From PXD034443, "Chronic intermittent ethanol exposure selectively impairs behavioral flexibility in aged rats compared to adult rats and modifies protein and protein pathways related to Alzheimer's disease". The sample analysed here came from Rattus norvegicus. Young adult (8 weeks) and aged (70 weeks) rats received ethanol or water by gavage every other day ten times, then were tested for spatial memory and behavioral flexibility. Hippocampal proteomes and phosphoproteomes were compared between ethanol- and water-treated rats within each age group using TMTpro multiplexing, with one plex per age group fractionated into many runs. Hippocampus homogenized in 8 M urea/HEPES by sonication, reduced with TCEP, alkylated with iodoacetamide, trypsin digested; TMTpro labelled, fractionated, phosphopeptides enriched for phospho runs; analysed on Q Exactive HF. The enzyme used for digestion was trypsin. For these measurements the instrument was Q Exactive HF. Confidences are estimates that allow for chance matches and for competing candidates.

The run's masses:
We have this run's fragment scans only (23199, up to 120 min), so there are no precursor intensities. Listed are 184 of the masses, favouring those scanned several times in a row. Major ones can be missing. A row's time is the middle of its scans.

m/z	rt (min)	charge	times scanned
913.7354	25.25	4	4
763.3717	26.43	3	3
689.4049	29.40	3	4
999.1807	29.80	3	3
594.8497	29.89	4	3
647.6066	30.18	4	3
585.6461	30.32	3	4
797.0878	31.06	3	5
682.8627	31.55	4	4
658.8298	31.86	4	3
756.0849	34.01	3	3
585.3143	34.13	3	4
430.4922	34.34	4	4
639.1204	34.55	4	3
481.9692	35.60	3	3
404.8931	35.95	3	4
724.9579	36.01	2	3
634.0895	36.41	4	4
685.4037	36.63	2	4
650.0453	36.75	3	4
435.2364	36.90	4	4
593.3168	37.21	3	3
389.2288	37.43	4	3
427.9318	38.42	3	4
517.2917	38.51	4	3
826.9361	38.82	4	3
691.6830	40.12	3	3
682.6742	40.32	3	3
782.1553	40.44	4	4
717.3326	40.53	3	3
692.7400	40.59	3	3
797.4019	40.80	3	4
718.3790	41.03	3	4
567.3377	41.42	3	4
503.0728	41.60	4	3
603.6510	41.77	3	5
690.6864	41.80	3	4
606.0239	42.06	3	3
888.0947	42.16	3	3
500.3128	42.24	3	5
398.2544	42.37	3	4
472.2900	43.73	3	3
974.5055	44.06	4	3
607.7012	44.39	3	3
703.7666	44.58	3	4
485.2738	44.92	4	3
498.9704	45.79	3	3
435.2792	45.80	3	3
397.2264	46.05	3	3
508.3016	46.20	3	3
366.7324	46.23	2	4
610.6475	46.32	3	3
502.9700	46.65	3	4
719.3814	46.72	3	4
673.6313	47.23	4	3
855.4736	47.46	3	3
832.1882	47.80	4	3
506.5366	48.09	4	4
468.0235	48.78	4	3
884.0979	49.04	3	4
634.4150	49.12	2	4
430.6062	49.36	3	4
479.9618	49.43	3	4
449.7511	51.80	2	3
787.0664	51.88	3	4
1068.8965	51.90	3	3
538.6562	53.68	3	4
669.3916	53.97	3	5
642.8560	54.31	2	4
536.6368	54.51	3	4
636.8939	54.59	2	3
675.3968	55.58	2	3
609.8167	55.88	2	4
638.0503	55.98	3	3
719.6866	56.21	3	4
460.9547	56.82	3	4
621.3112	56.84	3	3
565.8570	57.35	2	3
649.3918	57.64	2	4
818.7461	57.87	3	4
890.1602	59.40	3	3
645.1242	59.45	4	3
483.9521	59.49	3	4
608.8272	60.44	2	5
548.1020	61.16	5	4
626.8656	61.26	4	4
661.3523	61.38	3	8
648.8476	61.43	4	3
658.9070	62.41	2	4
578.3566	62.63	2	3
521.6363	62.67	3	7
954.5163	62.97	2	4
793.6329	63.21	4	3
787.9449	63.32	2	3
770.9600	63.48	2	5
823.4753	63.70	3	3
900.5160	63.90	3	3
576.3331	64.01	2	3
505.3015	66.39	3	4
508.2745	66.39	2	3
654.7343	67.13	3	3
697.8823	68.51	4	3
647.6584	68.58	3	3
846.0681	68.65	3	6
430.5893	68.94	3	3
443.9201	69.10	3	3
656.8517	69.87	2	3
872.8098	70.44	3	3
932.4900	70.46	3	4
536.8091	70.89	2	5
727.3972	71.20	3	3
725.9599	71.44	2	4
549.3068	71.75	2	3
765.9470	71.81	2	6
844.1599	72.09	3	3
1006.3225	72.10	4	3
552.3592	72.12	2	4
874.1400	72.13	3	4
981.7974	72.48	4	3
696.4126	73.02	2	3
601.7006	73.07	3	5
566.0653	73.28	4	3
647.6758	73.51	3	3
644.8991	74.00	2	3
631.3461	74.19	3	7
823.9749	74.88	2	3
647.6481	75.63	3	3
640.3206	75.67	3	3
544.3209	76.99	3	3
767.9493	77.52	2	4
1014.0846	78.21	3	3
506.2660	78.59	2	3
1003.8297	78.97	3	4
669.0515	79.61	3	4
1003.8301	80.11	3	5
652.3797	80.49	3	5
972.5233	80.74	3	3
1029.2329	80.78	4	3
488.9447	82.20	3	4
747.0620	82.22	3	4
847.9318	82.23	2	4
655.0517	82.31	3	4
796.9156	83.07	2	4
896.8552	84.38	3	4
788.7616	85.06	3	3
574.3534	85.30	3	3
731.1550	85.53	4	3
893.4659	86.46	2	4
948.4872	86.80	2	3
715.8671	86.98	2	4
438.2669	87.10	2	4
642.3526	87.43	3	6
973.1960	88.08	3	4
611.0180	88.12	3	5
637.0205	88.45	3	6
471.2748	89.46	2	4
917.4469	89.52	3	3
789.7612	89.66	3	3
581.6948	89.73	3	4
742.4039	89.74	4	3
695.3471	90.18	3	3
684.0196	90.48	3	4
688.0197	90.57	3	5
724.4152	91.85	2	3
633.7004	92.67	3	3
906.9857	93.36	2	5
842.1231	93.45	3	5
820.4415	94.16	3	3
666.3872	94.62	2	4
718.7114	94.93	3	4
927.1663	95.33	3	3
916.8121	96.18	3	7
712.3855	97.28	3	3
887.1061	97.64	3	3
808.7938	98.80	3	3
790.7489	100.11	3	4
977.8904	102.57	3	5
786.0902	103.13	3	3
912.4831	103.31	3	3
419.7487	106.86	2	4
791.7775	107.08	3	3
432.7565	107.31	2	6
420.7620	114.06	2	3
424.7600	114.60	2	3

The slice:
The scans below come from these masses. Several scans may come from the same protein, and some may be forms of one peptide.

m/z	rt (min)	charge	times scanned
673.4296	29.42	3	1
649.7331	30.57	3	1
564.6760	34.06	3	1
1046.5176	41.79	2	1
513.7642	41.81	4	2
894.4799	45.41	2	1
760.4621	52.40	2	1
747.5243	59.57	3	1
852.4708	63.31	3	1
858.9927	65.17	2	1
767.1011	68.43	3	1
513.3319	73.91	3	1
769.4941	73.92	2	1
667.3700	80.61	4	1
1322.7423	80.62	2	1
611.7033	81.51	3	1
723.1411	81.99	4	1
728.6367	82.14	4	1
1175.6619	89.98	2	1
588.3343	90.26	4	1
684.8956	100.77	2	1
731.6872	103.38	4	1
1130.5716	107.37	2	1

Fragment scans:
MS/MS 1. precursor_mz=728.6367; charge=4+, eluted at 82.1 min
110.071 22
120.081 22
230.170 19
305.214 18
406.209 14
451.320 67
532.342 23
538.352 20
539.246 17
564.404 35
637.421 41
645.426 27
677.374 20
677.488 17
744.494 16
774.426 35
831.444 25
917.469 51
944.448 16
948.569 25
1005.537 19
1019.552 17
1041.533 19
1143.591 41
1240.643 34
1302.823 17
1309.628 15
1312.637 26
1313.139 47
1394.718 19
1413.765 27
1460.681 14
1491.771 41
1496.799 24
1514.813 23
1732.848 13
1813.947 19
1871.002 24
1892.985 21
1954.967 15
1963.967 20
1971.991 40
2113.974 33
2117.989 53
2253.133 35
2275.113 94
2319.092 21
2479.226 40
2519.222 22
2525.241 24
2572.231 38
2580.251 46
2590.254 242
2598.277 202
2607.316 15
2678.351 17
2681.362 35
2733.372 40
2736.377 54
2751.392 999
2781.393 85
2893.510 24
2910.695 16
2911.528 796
Candidate sequences:
  [TMTpro]-GAVLVC[Carbamidomethyl]DMSSNFLSRPVDVSK[TMTpro] + a sodium ion in place of a proton (+21.982 Da) (site open) (40%)
Matched peaks:
* 120.08 = imm F
* 305.21 = intact tag
* 451.32 = y1
* 532.34 = b3
* 538.35 = y2
* 637.42 = y3
* 645.43 = b4
* 744.49 = b5
* 948.57 = y6
* 1041.53 = b7
* 1460.68 = b11
* 1871.00 = y14
* 1963.97 = b15
* 2275.11 = b18
* 2911.53 = p

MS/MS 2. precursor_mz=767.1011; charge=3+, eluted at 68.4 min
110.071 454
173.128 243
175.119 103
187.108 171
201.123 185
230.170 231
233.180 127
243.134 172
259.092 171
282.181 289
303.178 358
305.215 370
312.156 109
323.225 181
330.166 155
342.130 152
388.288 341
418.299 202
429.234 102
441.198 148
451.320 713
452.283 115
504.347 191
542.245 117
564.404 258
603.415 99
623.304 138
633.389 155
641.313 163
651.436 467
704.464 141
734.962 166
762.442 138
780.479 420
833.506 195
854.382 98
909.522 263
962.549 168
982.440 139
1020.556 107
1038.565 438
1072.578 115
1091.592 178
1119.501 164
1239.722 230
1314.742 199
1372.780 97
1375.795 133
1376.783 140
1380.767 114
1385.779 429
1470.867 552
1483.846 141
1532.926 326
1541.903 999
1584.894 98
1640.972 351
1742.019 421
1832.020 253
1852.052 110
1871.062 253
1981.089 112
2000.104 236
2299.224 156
Candidate sequences:
  VSIEETVAK[TMTpro]EEESLK[TMTpro] (99%)
Matched peaks:
* 173.13 = internal SI-CO
* 187.11 = b2
* 201.12 = internal SI
* 243.13 = internal IE
* 259.09 = internal EE
* 282.18 = b3-H2O
* 305.22 = intact tag
* 312.16 = internal SIE-H2O
* 330.17 = internal SIE
* 429.23 = b4
* 451.32 = y1
* 504.35 = internal AK[TMTpro]
* 564.40 = y2
* 603.42 = internal VAK[TMTpro]
* 633.39 = internal AK[TMTpro]E
* 641.31 = b6-H2O
* 651.44 = y3
* 704.46 = internal TVAK[TMTpro]
* 780.48 = y4
* 909.52 = y5
* 1020.56 = y6-H2O
* 1038.57 = y6
* 1470.87 = y7
* 1541.90 = y8
* 1640.97 = y9
* 1742.02 = y10
* 1871.06 = y11
* 2000.10 = y12

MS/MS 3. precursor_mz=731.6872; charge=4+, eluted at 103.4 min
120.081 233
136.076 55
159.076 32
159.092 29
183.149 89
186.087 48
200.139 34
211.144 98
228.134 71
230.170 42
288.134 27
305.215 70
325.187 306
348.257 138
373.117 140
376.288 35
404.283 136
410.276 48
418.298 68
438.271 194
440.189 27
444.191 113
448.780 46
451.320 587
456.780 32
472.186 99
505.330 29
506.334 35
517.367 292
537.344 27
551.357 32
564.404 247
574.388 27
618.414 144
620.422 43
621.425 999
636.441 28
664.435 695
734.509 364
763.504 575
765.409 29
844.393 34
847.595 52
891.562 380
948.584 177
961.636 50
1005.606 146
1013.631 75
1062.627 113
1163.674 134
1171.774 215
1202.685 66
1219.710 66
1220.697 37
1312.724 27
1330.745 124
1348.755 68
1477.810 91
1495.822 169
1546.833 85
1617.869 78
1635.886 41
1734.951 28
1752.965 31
Candidate sequences:
  [TMTpro]-VIFVQGGGTGQFSAVPLNLIGLK[TMTpro] (99%)
Matched peaks:
* 120.08 = imm F
* 159.08 = internal GT
* 183.15 = internal PL-CO
* 186.09 = internal QG
* 200.14 = internal VQ-CO
* 211.14 = internal PL
* 228.13 = internal VQ
* 305.22 = intact tag
* 325.19 = internal PLN
* 376.29 = a1
* 404.28 = b1
* 438.27 = internal PLNL
* 451.32 = y1
* 517.37 = b2
* 551.36 = internal PLNLI
* 564.40 = y2
* 621.43 = y3
* 636.44 = a3
* 664.44 = b3
* 734.51 = y4
* 763.50 = b4
* 847.60 = y5
* 891.56 = b5
* 948.58 = b6
* 961.64 = y6
* 1005.61 = b7
* 1062.63 = b8
* 1163.67 = b9
* 1171.77 = y8
* 1202.69 = b10-H2O
* 1220.70 = b10
* 1330.75 = b11-H2O
* 1348.76 = b11
* 1477.81 = b12-H2O
* 1495.82 = b12
* 1635.89 = b14-H2O
* 1734.95 = b15-H2O
* 1752.97 = b15

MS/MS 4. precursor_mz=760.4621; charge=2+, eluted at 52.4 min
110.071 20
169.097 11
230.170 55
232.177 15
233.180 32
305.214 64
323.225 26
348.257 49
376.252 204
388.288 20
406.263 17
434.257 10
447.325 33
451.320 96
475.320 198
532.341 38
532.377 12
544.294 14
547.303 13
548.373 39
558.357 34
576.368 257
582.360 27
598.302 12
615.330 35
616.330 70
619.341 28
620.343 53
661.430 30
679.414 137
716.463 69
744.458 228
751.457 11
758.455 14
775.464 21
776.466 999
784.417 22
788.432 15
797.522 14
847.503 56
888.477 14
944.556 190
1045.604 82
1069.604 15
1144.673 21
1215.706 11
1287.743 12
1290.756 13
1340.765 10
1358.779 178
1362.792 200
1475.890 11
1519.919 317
Candidate sequences:
  [TMTpro]-AVTPAPPMK[TMTpro] (99%)
Matched peaks:
* 169.10 = internal PA
* 305.21 = intact tag
* 348.26 = a1
* 376.25 = b1
* 447.33 = a2
* 451.32 = y1
* 475.32 = b2
* 548.37 = a3
* 558.36 = b3-H2O
* 576.37 = b3
* 582.36 = y2
* 679.41 = y3
* 716.46 = a5
* 744.46 = b5
* 751.46 = p-H2O²⁺
* 758.46 = y4-H2O
* 776.47 = y4
* 847.50 = y5
* 944.56 = y6
* 1045.60 = y7
* 1069.60 = b8
* 1144.67 = y8
* 1519.92 = p

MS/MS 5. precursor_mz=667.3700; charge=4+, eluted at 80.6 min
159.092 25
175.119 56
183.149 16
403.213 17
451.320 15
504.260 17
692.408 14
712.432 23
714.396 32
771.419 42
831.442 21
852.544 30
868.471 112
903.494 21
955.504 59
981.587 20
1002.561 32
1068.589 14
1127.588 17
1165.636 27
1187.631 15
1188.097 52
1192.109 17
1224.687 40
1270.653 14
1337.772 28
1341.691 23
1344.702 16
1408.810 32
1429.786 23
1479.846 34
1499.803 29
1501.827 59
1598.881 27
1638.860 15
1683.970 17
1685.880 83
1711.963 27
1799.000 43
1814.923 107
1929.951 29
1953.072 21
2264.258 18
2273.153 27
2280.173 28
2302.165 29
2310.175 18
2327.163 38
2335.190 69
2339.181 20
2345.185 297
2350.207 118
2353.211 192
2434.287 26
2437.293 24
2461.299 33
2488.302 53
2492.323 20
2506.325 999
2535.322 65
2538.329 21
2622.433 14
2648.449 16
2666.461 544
Candidate sequences: unassigned

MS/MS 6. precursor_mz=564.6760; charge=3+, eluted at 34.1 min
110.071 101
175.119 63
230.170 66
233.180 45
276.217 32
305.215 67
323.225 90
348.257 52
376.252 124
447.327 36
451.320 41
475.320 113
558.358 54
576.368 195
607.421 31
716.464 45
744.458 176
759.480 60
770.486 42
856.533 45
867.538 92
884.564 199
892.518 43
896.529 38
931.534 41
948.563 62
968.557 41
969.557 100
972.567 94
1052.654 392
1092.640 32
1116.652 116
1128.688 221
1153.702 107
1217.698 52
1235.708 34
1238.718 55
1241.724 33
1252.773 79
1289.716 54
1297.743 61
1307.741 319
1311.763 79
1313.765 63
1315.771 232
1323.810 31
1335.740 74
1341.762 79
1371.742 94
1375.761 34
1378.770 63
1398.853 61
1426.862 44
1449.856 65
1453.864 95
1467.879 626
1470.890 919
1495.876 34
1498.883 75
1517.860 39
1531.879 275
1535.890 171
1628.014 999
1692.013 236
Relative to scan 4, the neutral mass is about 172.10 Da heavier. Shared peaks include scan 4's b1, b2, b3 and b5. Shifted by that mass: scan 4's y4 to 948.56 (y5 here), y6 to 1116.65 (y7 here), y7 to 1217.70 (y8 here).
Candidate sequences:
  [TMTpro]-AVTPAPPM[Oxidation]K[TMTpro]R (90%)
Matched peaks:
* 175.12 = y1
* 305.22 = intact tag
* 348.26 = a1
* 376.25 = b1
* 447.33 = a2
* 475.32 = b2
* 558.36 = b3-H2O
* 576.37 = b3
* 607.42 = y2
* 716.46 = a5
* 744.46 = b5
* 884.56 = y5-CH4SO
* 931.53 = y5-NH3
* 948.56 = y5
* 1052.65 = y7-CH4SO
* 1116.65 = y7
* 1153.70 = y8-CH4SO
* 1217.70 = y8
* 1252.77 = y9-CH4SO
* 1692.01 = p

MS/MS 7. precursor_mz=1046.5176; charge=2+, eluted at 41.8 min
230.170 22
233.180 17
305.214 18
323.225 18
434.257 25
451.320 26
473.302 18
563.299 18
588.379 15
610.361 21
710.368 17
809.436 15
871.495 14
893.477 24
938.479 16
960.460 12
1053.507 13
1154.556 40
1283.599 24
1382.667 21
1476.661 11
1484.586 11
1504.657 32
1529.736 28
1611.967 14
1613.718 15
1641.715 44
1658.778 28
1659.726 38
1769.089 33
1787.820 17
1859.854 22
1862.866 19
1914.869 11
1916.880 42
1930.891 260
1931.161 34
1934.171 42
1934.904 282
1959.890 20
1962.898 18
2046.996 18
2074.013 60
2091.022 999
Candidate sequences:
  [TMTpro]-EEFVETC[Carbamidomethyl]PGEHK[TMTpro] with a sodium ion in place of a proton (+21.982 Da); the site is not settled (90%)
Matched peaks:
* 305.21 = intact tag
* 434.26 = b1
* 451.32 = y1
* 563.30 = b2
* 588.38 = y2
* 710.37 = b3
* 809.44 = b4
* 893.48 = y5
* 938.48 = b5
* 1053.51 = y6
* 1154.56 = y7
* 1283.60 = y8
* 1382.67 = y9
* 1476.66 = a10
* 1504.66 = b10
* 1529.74 = y10
* 1613.72 = a11
* 1641.72 = b11
* 1658.78 = y11

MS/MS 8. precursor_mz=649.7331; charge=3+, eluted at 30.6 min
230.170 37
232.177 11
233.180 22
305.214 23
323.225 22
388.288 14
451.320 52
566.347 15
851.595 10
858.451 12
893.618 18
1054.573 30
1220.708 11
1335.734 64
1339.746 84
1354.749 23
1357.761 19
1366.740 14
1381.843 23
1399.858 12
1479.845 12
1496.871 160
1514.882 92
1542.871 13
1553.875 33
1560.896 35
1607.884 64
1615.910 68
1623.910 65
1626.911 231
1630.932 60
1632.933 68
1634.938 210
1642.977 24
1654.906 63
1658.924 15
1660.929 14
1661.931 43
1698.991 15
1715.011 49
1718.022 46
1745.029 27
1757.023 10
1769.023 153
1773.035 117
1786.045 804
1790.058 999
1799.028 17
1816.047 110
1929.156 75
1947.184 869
Candidate sequences:
  [TMTpro]-K[TMTpro]RPVYEDK[TMTpro] (90%)
Matched peaks:
* 305.21 = intact tag
* 451.32 = y1
* 566.35 = y2
* 858.45 = y4
* 893.62 = b2
* 1054.57 = y6
* 1381.84 = b6
* 1479.85 = b7-NH3
* 1496.87 = b7
* 1947.18 = p

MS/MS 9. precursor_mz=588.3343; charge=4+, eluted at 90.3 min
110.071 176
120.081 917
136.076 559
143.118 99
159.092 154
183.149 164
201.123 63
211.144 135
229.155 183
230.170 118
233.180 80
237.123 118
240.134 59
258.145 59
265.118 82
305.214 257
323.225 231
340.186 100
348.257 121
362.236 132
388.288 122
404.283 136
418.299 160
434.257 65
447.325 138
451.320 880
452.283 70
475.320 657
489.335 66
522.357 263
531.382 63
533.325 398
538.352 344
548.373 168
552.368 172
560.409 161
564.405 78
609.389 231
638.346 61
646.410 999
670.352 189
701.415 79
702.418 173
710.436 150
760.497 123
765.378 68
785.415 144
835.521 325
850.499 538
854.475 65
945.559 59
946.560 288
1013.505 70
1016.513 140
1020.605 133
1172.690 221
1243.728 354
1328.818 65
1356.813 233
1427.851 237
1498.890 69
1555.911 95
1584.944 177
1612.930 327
Candidate sequences:
  [TMTpro]-VELFGLGVTYEQTSAK[TMTpro] (99%)
Matched peaks:
* 120.08 = imm F
* 136.08 = imm Y
* 240.13 = internal GVT-H2O
* 258.15 = internal GVT
* 305.21 = intact tag
* 404.28 = b1
* 451.32 = y1
* 522.36 = y2
* 533.33 = b2
* 609.39 = y3
* 646.41 = b3
* 710.44 = y4
* 850.50 = b5
* 1020.61 = b7

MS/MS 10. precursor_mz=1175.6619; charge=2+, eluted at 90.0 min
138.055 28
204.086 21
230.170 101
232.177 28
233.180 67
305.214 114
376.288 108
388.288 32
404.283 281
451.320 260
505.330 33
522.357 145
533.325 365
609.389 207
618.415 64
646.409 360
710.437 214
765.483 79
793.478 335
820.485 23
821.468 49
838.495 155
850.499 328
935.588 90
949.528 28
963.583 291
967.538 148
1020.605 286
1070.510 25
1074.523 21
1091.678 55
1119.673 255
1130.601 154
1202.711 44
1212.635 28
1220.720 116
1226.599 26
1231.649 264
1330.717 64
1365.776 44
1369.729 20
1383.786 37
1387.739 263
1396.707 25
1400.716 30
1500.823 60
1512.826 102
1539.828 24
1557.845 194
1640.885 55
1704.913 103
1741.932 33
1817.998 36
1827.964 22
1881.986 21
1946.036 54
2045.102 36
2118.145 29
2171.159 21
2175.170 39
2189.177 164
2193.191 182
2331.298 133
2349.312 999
Same neutral mass as scan 9, in a different charge state and at about the same time. Shared peaks include that scan's b2, b3, b5, b7, y1, y2, y3 and y4.
Candidate sequences:
  [TMTpro]-VELFGLGVTYEQTSAK[TMTpro] (99%)
Matched peaks:
* 305.21 = intact tag
* 376.29 = a1
* 404.28 = b1
* 451.32 = y1
* 505.33 = a2
* 522.36 = y2
* 533.33 = b2
* 609.39 = y3
* 618.42 = a3
* 646.41 = b3
* 710.44 = y4
* 765.48 = a4
* 793.48 = b4
* 820.49 = y5-H2O
* 821.47 = y5-NH3
* 838.50 = y5
* 850.50 = b5
* 935.59 = a6
* 949.53 = y6-H2O
* 963.58 = b6
* 967.54 = y6
* 1020.61 = b7
* 1091.68 = a8
* 1119.67 = b8
* 1130.60 = y7
* 1202.71 = b9-H2O
* 1220.72 = b9
* 1231.65 = y8
* 1330.72 = y9
* 1365.78 = b10-H2O
* 1369.73 = y10-H2O
* 1383.79 = b10
* 1387.74 = y10
* 1500.82 = y11
* 1512.83 = b11
* 1539.83 = y12-H2O
* 1557.85 = y12
* 1640.89 = b12
* 1704.91 = y13
* 1741.93 = b13
* 1818.00 = y14
* 1881.99 = b15-H2O

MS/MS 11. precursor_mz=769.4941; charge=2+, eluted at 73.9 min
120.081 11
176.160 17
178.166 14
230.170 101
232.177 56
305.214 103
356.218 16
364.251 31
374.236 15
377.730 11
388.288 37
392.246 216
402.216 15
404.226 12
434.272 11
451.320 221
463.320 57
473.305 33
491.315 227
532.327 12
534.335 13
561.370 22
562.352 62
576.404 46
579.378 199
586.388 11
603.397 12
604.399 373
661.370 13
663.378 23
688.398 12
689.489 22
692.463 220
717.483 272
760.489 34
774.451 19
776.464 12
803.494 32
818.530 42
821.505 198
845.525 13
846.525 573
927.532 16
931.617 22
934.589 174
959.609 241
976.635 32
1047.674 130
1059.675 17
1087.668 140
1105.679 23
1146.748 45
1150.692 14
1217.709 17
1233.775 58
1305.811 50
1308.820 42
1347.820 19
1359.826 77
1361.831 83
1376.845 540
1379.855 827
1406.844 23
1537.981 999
Candidate sequences:
  [TMTpro]-SVLLEIQK[TMTpro] (99%)
Matched peaks:
* 305.21 = intact tag
* 356.22 = internal LLE
* 364.25 = a1
* 392.25 = b1
* 451.32 = y1
* 463.32 = a2
* 473.31 = b2-H2O
* 491.32 = b2
* 561.37 = y2-H2O
* 562.35 = y2-NH3
* 576.40 = a3
* 579.38 = y2
* 586.39 = b3-H2O
* 604.40 = b3
* 689.49 = a4
* 692.46 = y3
* 717.48 = b4
* 760.49 = p-H2O²⁺
* 803.49 = y4-H2O
* 818.53 = a5
* 821.51 = y4
* 846.53 = b5
* 931.62 = a6
* 934.59 = y5
* 959.61 = b6
* 1047.67 = y6
* 1059.68 = a7
* 1087.67 = b7
* 1146.75 = y7
* 1537.98 = p

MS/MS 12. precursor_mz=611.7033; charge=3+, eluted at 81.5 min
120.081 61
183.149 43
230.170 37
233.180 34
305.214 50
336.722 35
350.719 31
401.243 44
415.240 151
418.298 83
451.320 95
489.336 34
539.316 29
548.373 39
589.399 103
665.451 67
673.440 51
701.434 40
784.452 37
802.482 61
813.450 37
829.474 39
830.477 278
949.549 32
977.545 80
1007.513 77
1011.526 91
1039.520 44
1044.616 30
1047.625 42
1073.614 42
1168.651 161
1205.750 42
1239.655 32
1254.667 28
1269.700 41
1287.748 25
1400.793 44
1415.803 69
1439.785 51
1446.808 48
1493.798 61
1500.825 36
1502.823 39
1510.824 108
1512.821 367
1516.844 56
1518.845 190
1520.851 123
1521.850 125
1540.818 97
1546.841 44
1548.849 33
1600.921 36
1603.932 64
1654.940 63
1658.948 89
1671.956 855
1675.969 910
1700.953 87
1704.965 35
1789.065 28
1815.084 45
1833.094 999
Candidate sequences: unassigned

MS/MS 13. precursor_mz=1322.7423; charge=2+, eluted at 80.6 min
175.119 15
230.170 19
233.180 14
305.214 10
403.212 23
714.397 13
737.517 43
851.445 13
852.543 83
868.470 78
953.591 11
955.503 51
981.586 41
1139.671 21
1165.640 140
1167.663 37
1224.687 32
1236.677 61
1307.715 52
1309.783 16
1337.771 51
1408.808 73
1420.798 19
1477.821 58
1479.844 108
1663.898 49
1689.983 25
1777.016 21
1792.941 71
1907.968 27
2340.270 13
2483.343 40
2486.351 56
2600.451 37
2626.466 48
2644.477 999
Candidate sequences:
  [TMTpro]-K[TMTpro]DEWGLAAPISPGPLTPMR (99%)
Matched peaks:
* 175.12 = y1
* 305.21 = intact tag
* 403.21 = y3
* 714.40 = y6
* 737.52 = b1
* 851.45 = y8-NH3
* 852.54 = b2
* 868.47 = y8
* 953.59 = a3
* 955.50 = y9
* 981.59 = b3
* 1139.67 = a4
* 1165.64 = y11
* 1167.66 = b4
* 1224.69 = b5
* 1236.68 = y12
* 1307.72 = y13
* 1309.78 = a6
* 1337.77 = b6
* 1408.81 = b7
* 1420.80 = y14
* 1477.82 = y15
* 1479.84 = b8
* 1663.90 = y16
* 1689.98 = b10
* 1777.02 = b11
* 1792.94 = y17
* 1907.97 = y18
* 2644.48 = p

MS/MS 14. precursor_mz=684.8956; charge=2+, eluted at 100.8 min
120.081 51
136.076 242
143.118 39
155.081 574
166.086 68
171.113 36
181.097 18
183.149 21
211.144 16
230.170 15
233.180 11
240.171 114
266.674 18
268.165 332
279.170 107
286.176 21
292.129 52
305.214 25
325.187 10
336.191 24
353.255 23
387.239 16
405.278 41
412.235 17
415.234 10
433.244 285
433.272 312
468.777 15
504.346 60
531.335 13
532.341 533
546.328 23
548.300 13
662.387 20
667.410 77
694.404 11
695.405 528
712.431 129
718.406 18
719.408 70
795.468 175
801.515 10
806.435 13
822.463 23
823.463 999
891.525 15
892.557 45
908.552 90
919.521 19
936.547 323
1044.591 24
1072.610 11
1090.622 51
Candidate sequences:
  [TMTpro]-QVYQLPGLF (99%)
Matched peaks:
* 120.08 = imm F
* 136.08 = imm Y
* 143.12 = internal GL-CO
* 155.08 = internal PG
* 166.09 = y1
* 171.11 = internal GL
* 183.15 = internal LP-CO
* 211.14 = internal LP
* 268.17 = internal LPG
* 279.17 = y2
* 292.13 = internal YQ
* 305.21 = intact tag
* 336.19 = y3
* 405.28 = a1
* 415.23 = y4-H2O
* 433.24 = y4
* 433.27 = b1
* 504.35 = a2
* 532.34 = b2
* 546.33 = y5
* 667.41 = a3
* 695.41 = b3
* 795.47 = a4
* 806.44 = b4-NH3
* 823.46 = b4
* 908.55 = a5
* 919.52 = b5-NH3
* 936.55 = b5
* 1072.61 = b7-H2O
* 1090.62 = b7

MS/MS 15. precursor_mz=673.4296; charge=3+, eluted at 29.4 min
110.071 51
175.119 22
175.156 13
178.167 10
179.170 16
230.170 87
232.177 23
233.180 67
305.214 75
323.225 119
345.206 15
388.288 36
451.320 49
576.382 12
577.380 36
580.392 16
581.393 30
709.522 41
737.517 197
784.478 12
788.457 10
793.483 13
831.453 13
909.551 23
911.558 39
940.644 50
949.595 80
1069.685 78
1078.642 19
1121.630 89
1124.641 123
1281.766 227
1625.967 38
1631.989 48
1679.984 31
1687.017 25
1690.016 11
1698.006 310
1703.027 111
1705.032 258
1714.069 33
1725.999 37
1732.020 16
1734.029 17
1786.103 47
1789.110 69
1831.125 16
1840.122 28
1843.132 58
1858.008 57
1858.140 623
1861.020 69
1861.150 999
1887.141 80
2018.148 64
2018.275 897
Candidate sequences:
  [TMTpro]-K[TMTpro]PDEGK[TMTpro]K[TMTpro] (50%)
Matched peaks:
* 305.21 = intact tag
* 451.32 = y1
* 709.52 = a1
* 737.52 = b1
* 784.48 = b6²⁺
* 940.64 = y3
* 949.60 = b3
* 1069.69 = y4
* 1078.64 = b4
* 1281.77 = y6
* 2018.28 = p

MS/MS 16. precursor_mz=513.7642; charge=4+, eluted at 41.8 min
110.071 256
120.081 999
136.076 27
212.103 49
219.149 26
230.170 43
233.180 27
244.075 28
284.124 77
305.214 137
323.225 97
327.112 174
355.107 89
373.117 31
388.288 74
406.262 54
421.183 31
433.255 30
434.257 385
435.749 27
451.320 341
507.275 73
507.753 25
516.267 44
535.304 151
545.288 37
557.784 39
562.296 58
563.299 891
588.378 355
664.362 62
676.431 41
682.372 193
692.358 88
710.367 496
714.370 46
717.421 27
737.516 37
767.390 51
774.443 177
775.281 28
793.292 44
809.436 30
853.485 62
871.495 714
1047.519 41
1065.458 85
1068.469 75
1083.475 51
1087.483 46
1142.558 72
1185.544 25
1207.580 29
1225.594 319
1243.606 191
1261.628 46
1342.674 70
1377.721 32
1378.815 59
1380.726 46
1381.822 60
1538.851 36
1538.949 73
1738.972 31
Against scan 7, the neutral mass is about 39.99 Da lighter. The peaks in common include scan 7's b1, b2, b3, b4, y1 and y2. Shifted by that mass: that scan's y8 to 1243.61, y9 to 1342.67.
Candidate sequences:
  [TMTpro]-EEFVET[Dehydrated]C[Carbamidomethyl]PGEHK[TMTpro] (85%)
Matched peaks:
* 110.07 = imm H
* 120.08 = imm F
* 244.08 = internal T[Dehydrated]C[Carbamidomethyl]
* 284.12 = internal PGE
* 305.21 = intact tag
* 355.11 = internal ET[Dehydrated]C[Carbamidomethyl]-H2O
* 373.12 = internal ET[Dehydrated]C[Carbamidomethyl]
* 406.26 = a1
* 421.18 = internal PGEH
* 434.26 = b1
* 451.32 = y1
* 507.75 = y6-NH3²⁺
* 516.27 = y6²⁺
* 535.30 = a2
* 545.29 = b2-H2O
* 557.78 = y7²⁺
* 563.30 = b2
* 588.38 = y2
* 682.37 = a3
* 692.36 = b3-H2O
* 710.37 = b3
* 717.42 = y3
* 774.44 = y4
* 809.44 = b4
* 853.49 = y5-H2O
* 871.50 = y5
* 1225.59 = y8-H2O
* 1243.61 = y8
* 1342.67 = y9

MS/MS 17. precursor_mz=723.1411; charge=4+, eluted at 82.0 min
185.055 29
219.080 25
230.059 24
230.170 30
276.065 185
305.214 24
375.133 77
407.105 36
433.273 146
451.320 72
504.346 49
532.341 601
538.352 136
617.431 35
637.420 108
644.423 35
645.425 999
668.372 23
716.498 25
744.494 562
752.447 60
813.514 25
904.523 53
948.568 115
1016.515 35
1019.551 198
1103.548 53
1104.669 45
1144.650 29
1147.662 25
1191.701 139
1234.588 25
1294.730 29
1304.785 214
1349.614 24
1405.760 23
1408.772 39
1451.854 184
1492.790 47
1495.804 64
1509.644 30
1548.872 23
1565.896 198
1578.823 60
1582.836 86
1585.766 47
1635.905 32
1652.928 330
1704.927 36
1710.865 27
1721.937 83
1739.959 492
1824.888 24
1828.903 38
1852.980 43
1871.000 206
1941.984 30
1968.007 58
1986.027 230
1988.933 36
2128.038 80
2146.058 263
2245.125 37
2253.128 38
Candidate sequences:
  [TMTpro]-GAVLVC[Carbamidomethyl]DMSSNFLSRPVDVSK[TMTpro] (99%)
Matched peaks:
* 219.08 = internal MS
* 276.07 = internal C[Carbamidomethyl]D
* 305.21 = intact tag
* 375.13 = internal VC[Carbamidomethyl]D
* 407.11 = internal C[Carbamidomethyl]DM
* 433.27 = b2
* 451.32 = y1
* 504.35 = a3
* 532.34 = b3
* 538.35 = y2
* 617.43 = a4
* 637.42 = y3
* 645.43 = b4
* 716.50 = a5
* 744.49 = b5
* 752.45 = y4
* 904.52 = b6
* 948.57 = y6
* 1019.55 = b7
* 1104.67 = y7
* 1191.70 = y8
* 1304.79 = y9
* 1451.85 = y10
* 1548.87 = y11-NH3
* 1565.90 = y11
* 1585.77 = b12
* 1635.91 = y12-NH3
* 1652.93 = y12
* 1721.94 = y13-H2O
* 1739.96 = y13
* 1852.98 = y14-H2O
* 1871.00 = y14
* 1941.98 = b15
* 1968.01 = y15-H2O
* 1986.03 = y15
* 2128.04 = y16-H2O
* 2146.06 = y16
* 2245.13 = y17
* 2253.13 = b18

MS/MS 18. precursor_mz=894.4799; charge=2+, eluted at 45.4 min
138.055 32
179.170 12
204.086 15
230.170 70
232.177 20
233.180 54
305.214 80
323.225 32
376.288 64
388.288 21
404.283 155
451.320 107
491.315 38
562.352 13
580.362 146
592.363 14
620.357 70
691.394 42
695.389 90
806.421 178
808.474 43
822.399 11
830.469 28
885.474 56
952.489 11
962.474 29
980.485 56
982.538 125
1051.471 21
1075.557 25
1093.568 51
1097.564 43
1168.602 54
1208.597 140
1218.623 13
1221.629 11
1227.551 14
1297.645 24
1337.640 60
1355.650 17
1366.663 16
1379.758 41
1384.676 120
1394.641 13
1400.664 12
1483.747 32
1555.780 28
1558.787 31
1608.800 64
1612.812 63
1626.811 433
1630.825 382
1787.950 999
Candidate sequences:
  [TMTpro]-VSEADSSIDEK[TMTpro] (99%)
Matched peaks:
* 305.21 = intact tag
* 376.29 = a1
* 404.28 = b1
* 451.32 = y1
* 491.32 = b2
* 562.35 = y2-H2O
* 580.36 = y2
* 592.36 = a3
* 620.36 = b3
* 691.39 = b4
* 695.39 = y3
* 806.42 = b5
* 808.47 = y4
* 885.47 = p-H2O²⁺
* 952.49 = a7
* 962.47 = b7-H2O
* 980.49 = b7
* 982.54 = y6
* 1075.56 = b8-H2O
* 1093.57 = b8
* 1097.56 = y7
* 1168.60 = y8
* 1208.60 = b9
* 1297.65 = y9
* 1337.64 = b10
* 1366.66 = y10-H2O
* 1384.68 = y10
* 1787.95 = p

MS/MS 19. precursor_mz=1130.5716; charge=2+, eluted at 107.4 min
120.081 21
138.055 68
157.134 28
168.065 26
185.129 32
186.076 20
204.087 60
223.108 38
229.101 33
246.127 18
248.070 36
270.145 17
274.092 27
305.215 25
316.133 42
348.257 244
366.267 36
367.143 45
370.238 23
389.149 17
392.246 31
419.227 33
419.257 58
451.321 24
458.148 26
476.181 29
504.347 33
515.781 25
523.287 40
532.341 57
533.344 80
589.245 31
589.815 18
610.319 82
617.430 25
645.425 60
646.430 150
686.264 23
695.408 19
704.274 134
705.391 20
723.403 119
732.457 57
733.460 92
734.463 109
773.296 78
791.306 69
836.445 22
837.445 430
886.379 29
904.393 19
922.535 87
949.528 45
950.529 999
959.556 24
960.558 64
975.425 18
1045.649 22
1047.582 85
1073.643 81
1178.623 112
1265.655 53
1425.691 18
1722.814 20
Candidate sequences:
  [TMTpro]-SMSINLPMSC[Carbamidomethyl]LDSIALGF (99%)
Matched peaks:
* 120.08 = imm F
* 157.13 = internal IA-CO
* 185.13 = internal IA
* 223.11 = y2
* 229.10 = internal PM
* 248.07 = internal SC[Carbamidomethyl]
* 305.22 = intact tag
* 316.13 = internal PMS
* 389.15 = internal C[Carbamidomethyl]LD
* 392.25 = b1
* 476.18 = internal SC[Carbamidomethyl]LD
* 523.29 = b2
* 589.25 = internal PMSC[Carbamidomethyl]L
* 610.32 = b3
* 695.41 = a4
* 704.27 = internal PMSC[Carbamidomethyl]LD
* 705.39 = b4-H2O
* 723.40 = b4
* 837.45 = b5
* 922.54 = a6
* 950.53 = b6
* 1047.58 = b7
* 1178.62 = b8
* 1265.66 = b9
* 1425.69 = b10
* 1722.81 = b13-H2O

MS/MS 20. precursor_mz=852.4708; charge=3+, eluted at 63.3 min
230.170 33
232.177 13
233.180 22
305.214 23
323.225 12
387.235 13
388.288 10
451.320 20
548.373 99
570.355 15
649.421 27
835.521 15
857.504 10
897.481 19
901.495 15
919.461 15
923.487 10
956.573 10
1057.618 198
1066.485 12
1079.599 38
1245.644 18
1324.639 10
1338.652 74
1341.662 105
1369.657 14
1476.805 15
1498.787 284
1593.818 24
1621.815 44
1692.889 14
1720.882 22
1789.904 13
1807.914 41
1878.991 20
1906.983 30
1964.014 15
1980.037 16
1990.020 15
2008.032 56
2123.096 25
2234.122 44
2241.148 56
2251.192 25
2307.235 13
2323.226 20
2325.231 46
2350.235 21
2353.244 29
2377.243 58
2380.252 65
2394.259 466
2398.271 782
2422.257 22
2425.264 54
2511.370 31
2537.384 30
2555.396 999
Candidate sequences: unidentified

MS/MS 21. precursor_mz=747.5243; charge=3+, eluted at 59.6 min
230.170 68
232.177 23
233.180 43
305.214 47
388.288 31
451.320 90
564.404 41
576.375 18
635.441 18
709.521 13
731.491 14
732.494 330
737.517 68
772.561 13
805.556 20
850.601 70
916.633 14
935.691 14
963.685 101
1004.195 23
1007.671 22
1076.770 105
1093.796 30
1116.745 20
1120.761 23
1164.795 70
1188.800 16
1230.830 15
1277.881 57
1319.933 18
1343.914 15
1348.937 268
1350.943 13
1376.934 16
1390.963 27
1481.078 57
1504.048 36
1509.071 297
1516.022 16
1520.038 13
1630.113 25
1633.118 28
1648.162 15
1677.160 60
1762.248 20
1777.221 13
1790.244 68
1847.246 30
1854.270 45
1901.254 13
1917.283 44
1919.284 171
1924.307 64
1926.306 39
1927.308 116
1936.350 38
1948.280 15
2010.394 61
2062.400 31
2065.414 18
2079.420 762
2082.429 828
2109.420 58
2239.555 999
Candidate sequences:
  [TMTpro]-K[TMTpro]LILK[TMTpro]PAIK[TMTpro] (99%)
Matched peaks:
* 305.21 = intact tag
* 451.32 = y1
* 564.40 = y2
* 635.44 = y3
* 709.52 = a1
* 732.49 = y4
* 737.52 = b1
* 772.56 = internal LILK[TMTpro]
* 850.60 = b2
* 935.69 = a3
* 963.69 = b3
* 1076.77 = b4
* 1164.80 = y5
* 1277.88 = y6
* 1390.96 = y7
* 1481.08 = a5
* 1504.05 = y8
* 1509.07 = b5
* 1677.16 = b7
* 1762.25 = a8
* 1790.24 = b8

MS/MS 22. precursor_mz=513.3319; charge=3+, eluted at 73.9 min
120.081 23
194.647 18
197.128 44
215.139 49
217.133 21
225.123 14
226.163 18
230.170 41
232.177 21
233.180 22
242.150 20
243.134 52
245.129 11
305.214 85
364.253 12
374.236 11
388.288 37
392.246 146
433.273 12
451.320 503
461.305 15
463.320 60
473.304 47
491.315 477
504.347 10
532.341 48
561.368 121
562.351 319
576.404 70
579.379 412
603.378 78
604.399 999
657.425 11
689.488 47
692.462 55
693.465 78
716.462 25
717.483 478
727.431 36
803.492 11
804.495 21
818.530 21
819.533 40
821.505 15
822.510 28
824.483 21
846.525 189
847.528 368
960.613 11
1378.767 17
The same neutral mass as scan 11, in a different charge state and at about the same time. The peaks in common include scan 11's b2, b3, b4, b5, y1, y2, y3 and y4.
Candidate sequences:
  [TMTpro]-SVLLEIQK[TMTpro] (99%)
Matched peaks:
* 215.14 = internal LE-CO
* 225.12 = internal LE-H2O
* 226.16 = y1²⁺
* 242.15 = internal IQ
* 243.13 = internal LE
* 305.21 = intact tag
* 364.25 = a1
* 392.25 = b1
* 451.32 = y1
* 463.32 = a2
* 473.30 = b2-H2O
* 491.32 = b2
* 561.37 = y2-H2O
* 562.35 = y2-NH3
* 576.40 = a3
* 579.38 = y2
* 604.40 = b3
* 689.49 = a4
* 692.46 = y3
* 717.48 = b4
* 803.49 = y4-H2O
* 818.53 = a5
* 821.51 = y4
* 846.53 = b5

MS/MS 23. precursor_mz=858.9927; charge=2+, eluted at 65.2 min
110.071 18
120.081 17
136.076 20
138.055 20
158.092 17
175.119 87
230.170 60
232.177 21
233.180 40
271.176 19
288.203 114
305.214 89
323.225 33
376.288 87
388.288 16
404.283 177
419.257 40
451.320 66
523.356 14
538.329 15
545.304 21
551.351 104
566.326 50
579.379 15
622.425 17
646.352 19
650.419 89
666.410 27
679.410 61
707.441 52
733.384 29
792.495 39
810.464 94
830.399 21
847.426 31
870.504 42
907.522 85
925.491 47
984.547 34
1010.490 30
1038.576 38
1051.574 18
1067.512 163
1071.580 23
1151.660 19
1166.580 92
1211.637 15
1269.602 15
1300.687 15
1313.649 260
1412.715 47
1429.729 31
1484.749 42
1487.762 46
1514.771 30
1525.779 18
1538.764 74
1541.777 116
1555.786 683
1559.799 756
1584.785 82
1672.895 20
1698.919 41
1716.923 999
Candidate sequences:
  [TMTpro]-NFLLN[Deamidated]GSSQK[TMTpro] (90%)
Matched peaks:
* 120.08 = imm F
* 305.21 = intact tag
* 419.26 = b1
* 451.32 = y1
* 538.33 = a2
* 566.33 = b2
* 579.38 = y2
* 666.41 = y3
* 679.41 = b3
* 792.50 = b4
* 810.46 = y5
* 907.52 = b5
* 925.49 = y6
* 1038.58 = y7
* 1051.57 = b7
* 1151.66 = y8

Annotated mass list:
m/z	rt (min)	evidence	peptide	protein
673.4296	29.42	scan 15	[TMTpro]-K[TMTpro]PDEGK[TMTpro]K[TMTpro] (only a guess)	Map2, if the peptide is right
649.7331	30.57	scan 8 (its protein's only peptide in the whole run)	[TMTpro]-K[TMTpro]RPVYEDK[TMTpro]	Eif5b (rests on one peptide)
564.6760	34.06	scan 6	[TMTpro]-AVTPAPPM[Oxidation]K[TMTpro]R	Ndufa7
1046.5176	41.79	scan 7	[TMTpro]-EEFVETC[Carbamidomethyl]PGEHK[TMTpro] with a sodium ion in place of a proton (+21.982 Da) (unlocalised)	Map2
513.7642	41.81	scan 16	[TMTpro]-EEFVET[Dehydrated]C[Carbamidomethyl]PGEHK[TMTpro]	Map2
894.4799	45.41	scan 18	[TMTpro]-VSEADSSIDEK[TMTpro]	Map2
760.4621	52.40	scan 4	[TMTpro]-AVTPAPPMK[TMTpro]	Ndufa7
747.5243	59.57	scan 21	[TMTpro]-K[TMTpro]LILK[TMTpro]PAIK[TMTpro]	Map2
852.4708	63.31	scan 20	unknown	-
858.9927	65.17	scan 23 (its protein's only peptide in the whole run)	[TMTpro]-NFLLN[Deamidated]GSSQK[TMTpro]	Tmem132b (rests on one peptide)
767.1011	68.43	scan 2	VSIEETVAK[TMTpro]EEESLK[TMTpro]	Map2
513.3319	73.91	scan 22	[TMTpro]-SVLLEIQK[TMTpro]	Psat1
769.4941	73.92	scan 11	[TMTpro]-SVLLEIQK[TMTpro]	Psat1
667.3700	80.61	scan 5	unknown	-
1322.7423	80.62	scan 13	[TMTpro]-K[TMTpro]DEWGLAAPISPGPLTPMR	Map2
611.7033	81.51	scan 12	unknown	-
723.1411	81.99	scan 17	[TMTpro]-GAVLVC[Carbamidomethyl]DMSSNFLSRPVDVSK[TMTpro]	Psat1
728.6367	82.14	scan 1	[TMTpro]-GAVLVC[Carbamidomethyl]DMSSNFLSRPVDVSK[TMTpro] with a sodium ion in place of a proton (+21.982 Da); the site is not settled (only a guess)	Psat1, if the peptide is right
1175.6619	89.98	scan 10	[TMTpro]-VELFGLGVTYEQTSAK[TMTpro]	Map2
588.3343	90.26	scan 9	[TMTpro]-VELFGLGVTYEQTSAK[TMTpro]	Map2
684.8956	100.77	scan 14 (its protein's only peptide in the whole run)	[TMTpro]-QVYQLPGLF	Mitochondrial carrier homolog 2 (C. elegans) (Predicted), isoform CRA_b (A6HN83) (rests on one peptide)
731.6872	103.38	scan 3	[TMTpro]-VIFVQGGGTGQFSAVPLNLIGLK[TMTpro]	Psat1
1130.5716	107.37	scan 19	[TMTpro]-SMSINLPMSC[Carbamidomethyl]LDSIALGF	Map2

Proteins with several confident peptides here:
- Scans 2, 7, 9, 10, 13, 16, 18, 19 and 21: 7 peptides of Microtubule-associated protein 2 (Map2, P15146). These scans cover residues 275-293, 448-462, 702-719, 990-1005, 1186-1196, 1274-1285 and 1491-1499 of its 1861 residues. Scan 15 may belong here too.
- Scans 3, 11, 17 and 22: 3 peptides of Phosphoserine aminotransferase (Psat1, A0A0G2KAC0). These scans cover residues 20-27, 72-94 and 170-190 of its 370 residues. Scan 1 may belong here too.
- Scans 4 and 6: 2 peptides of NADH dehydrogenase [ubiquinone] 1 alpha subcomplex subunit 7 (Ndufa7, F7FE81). These scans cover residues 93-102 of its 112 residues.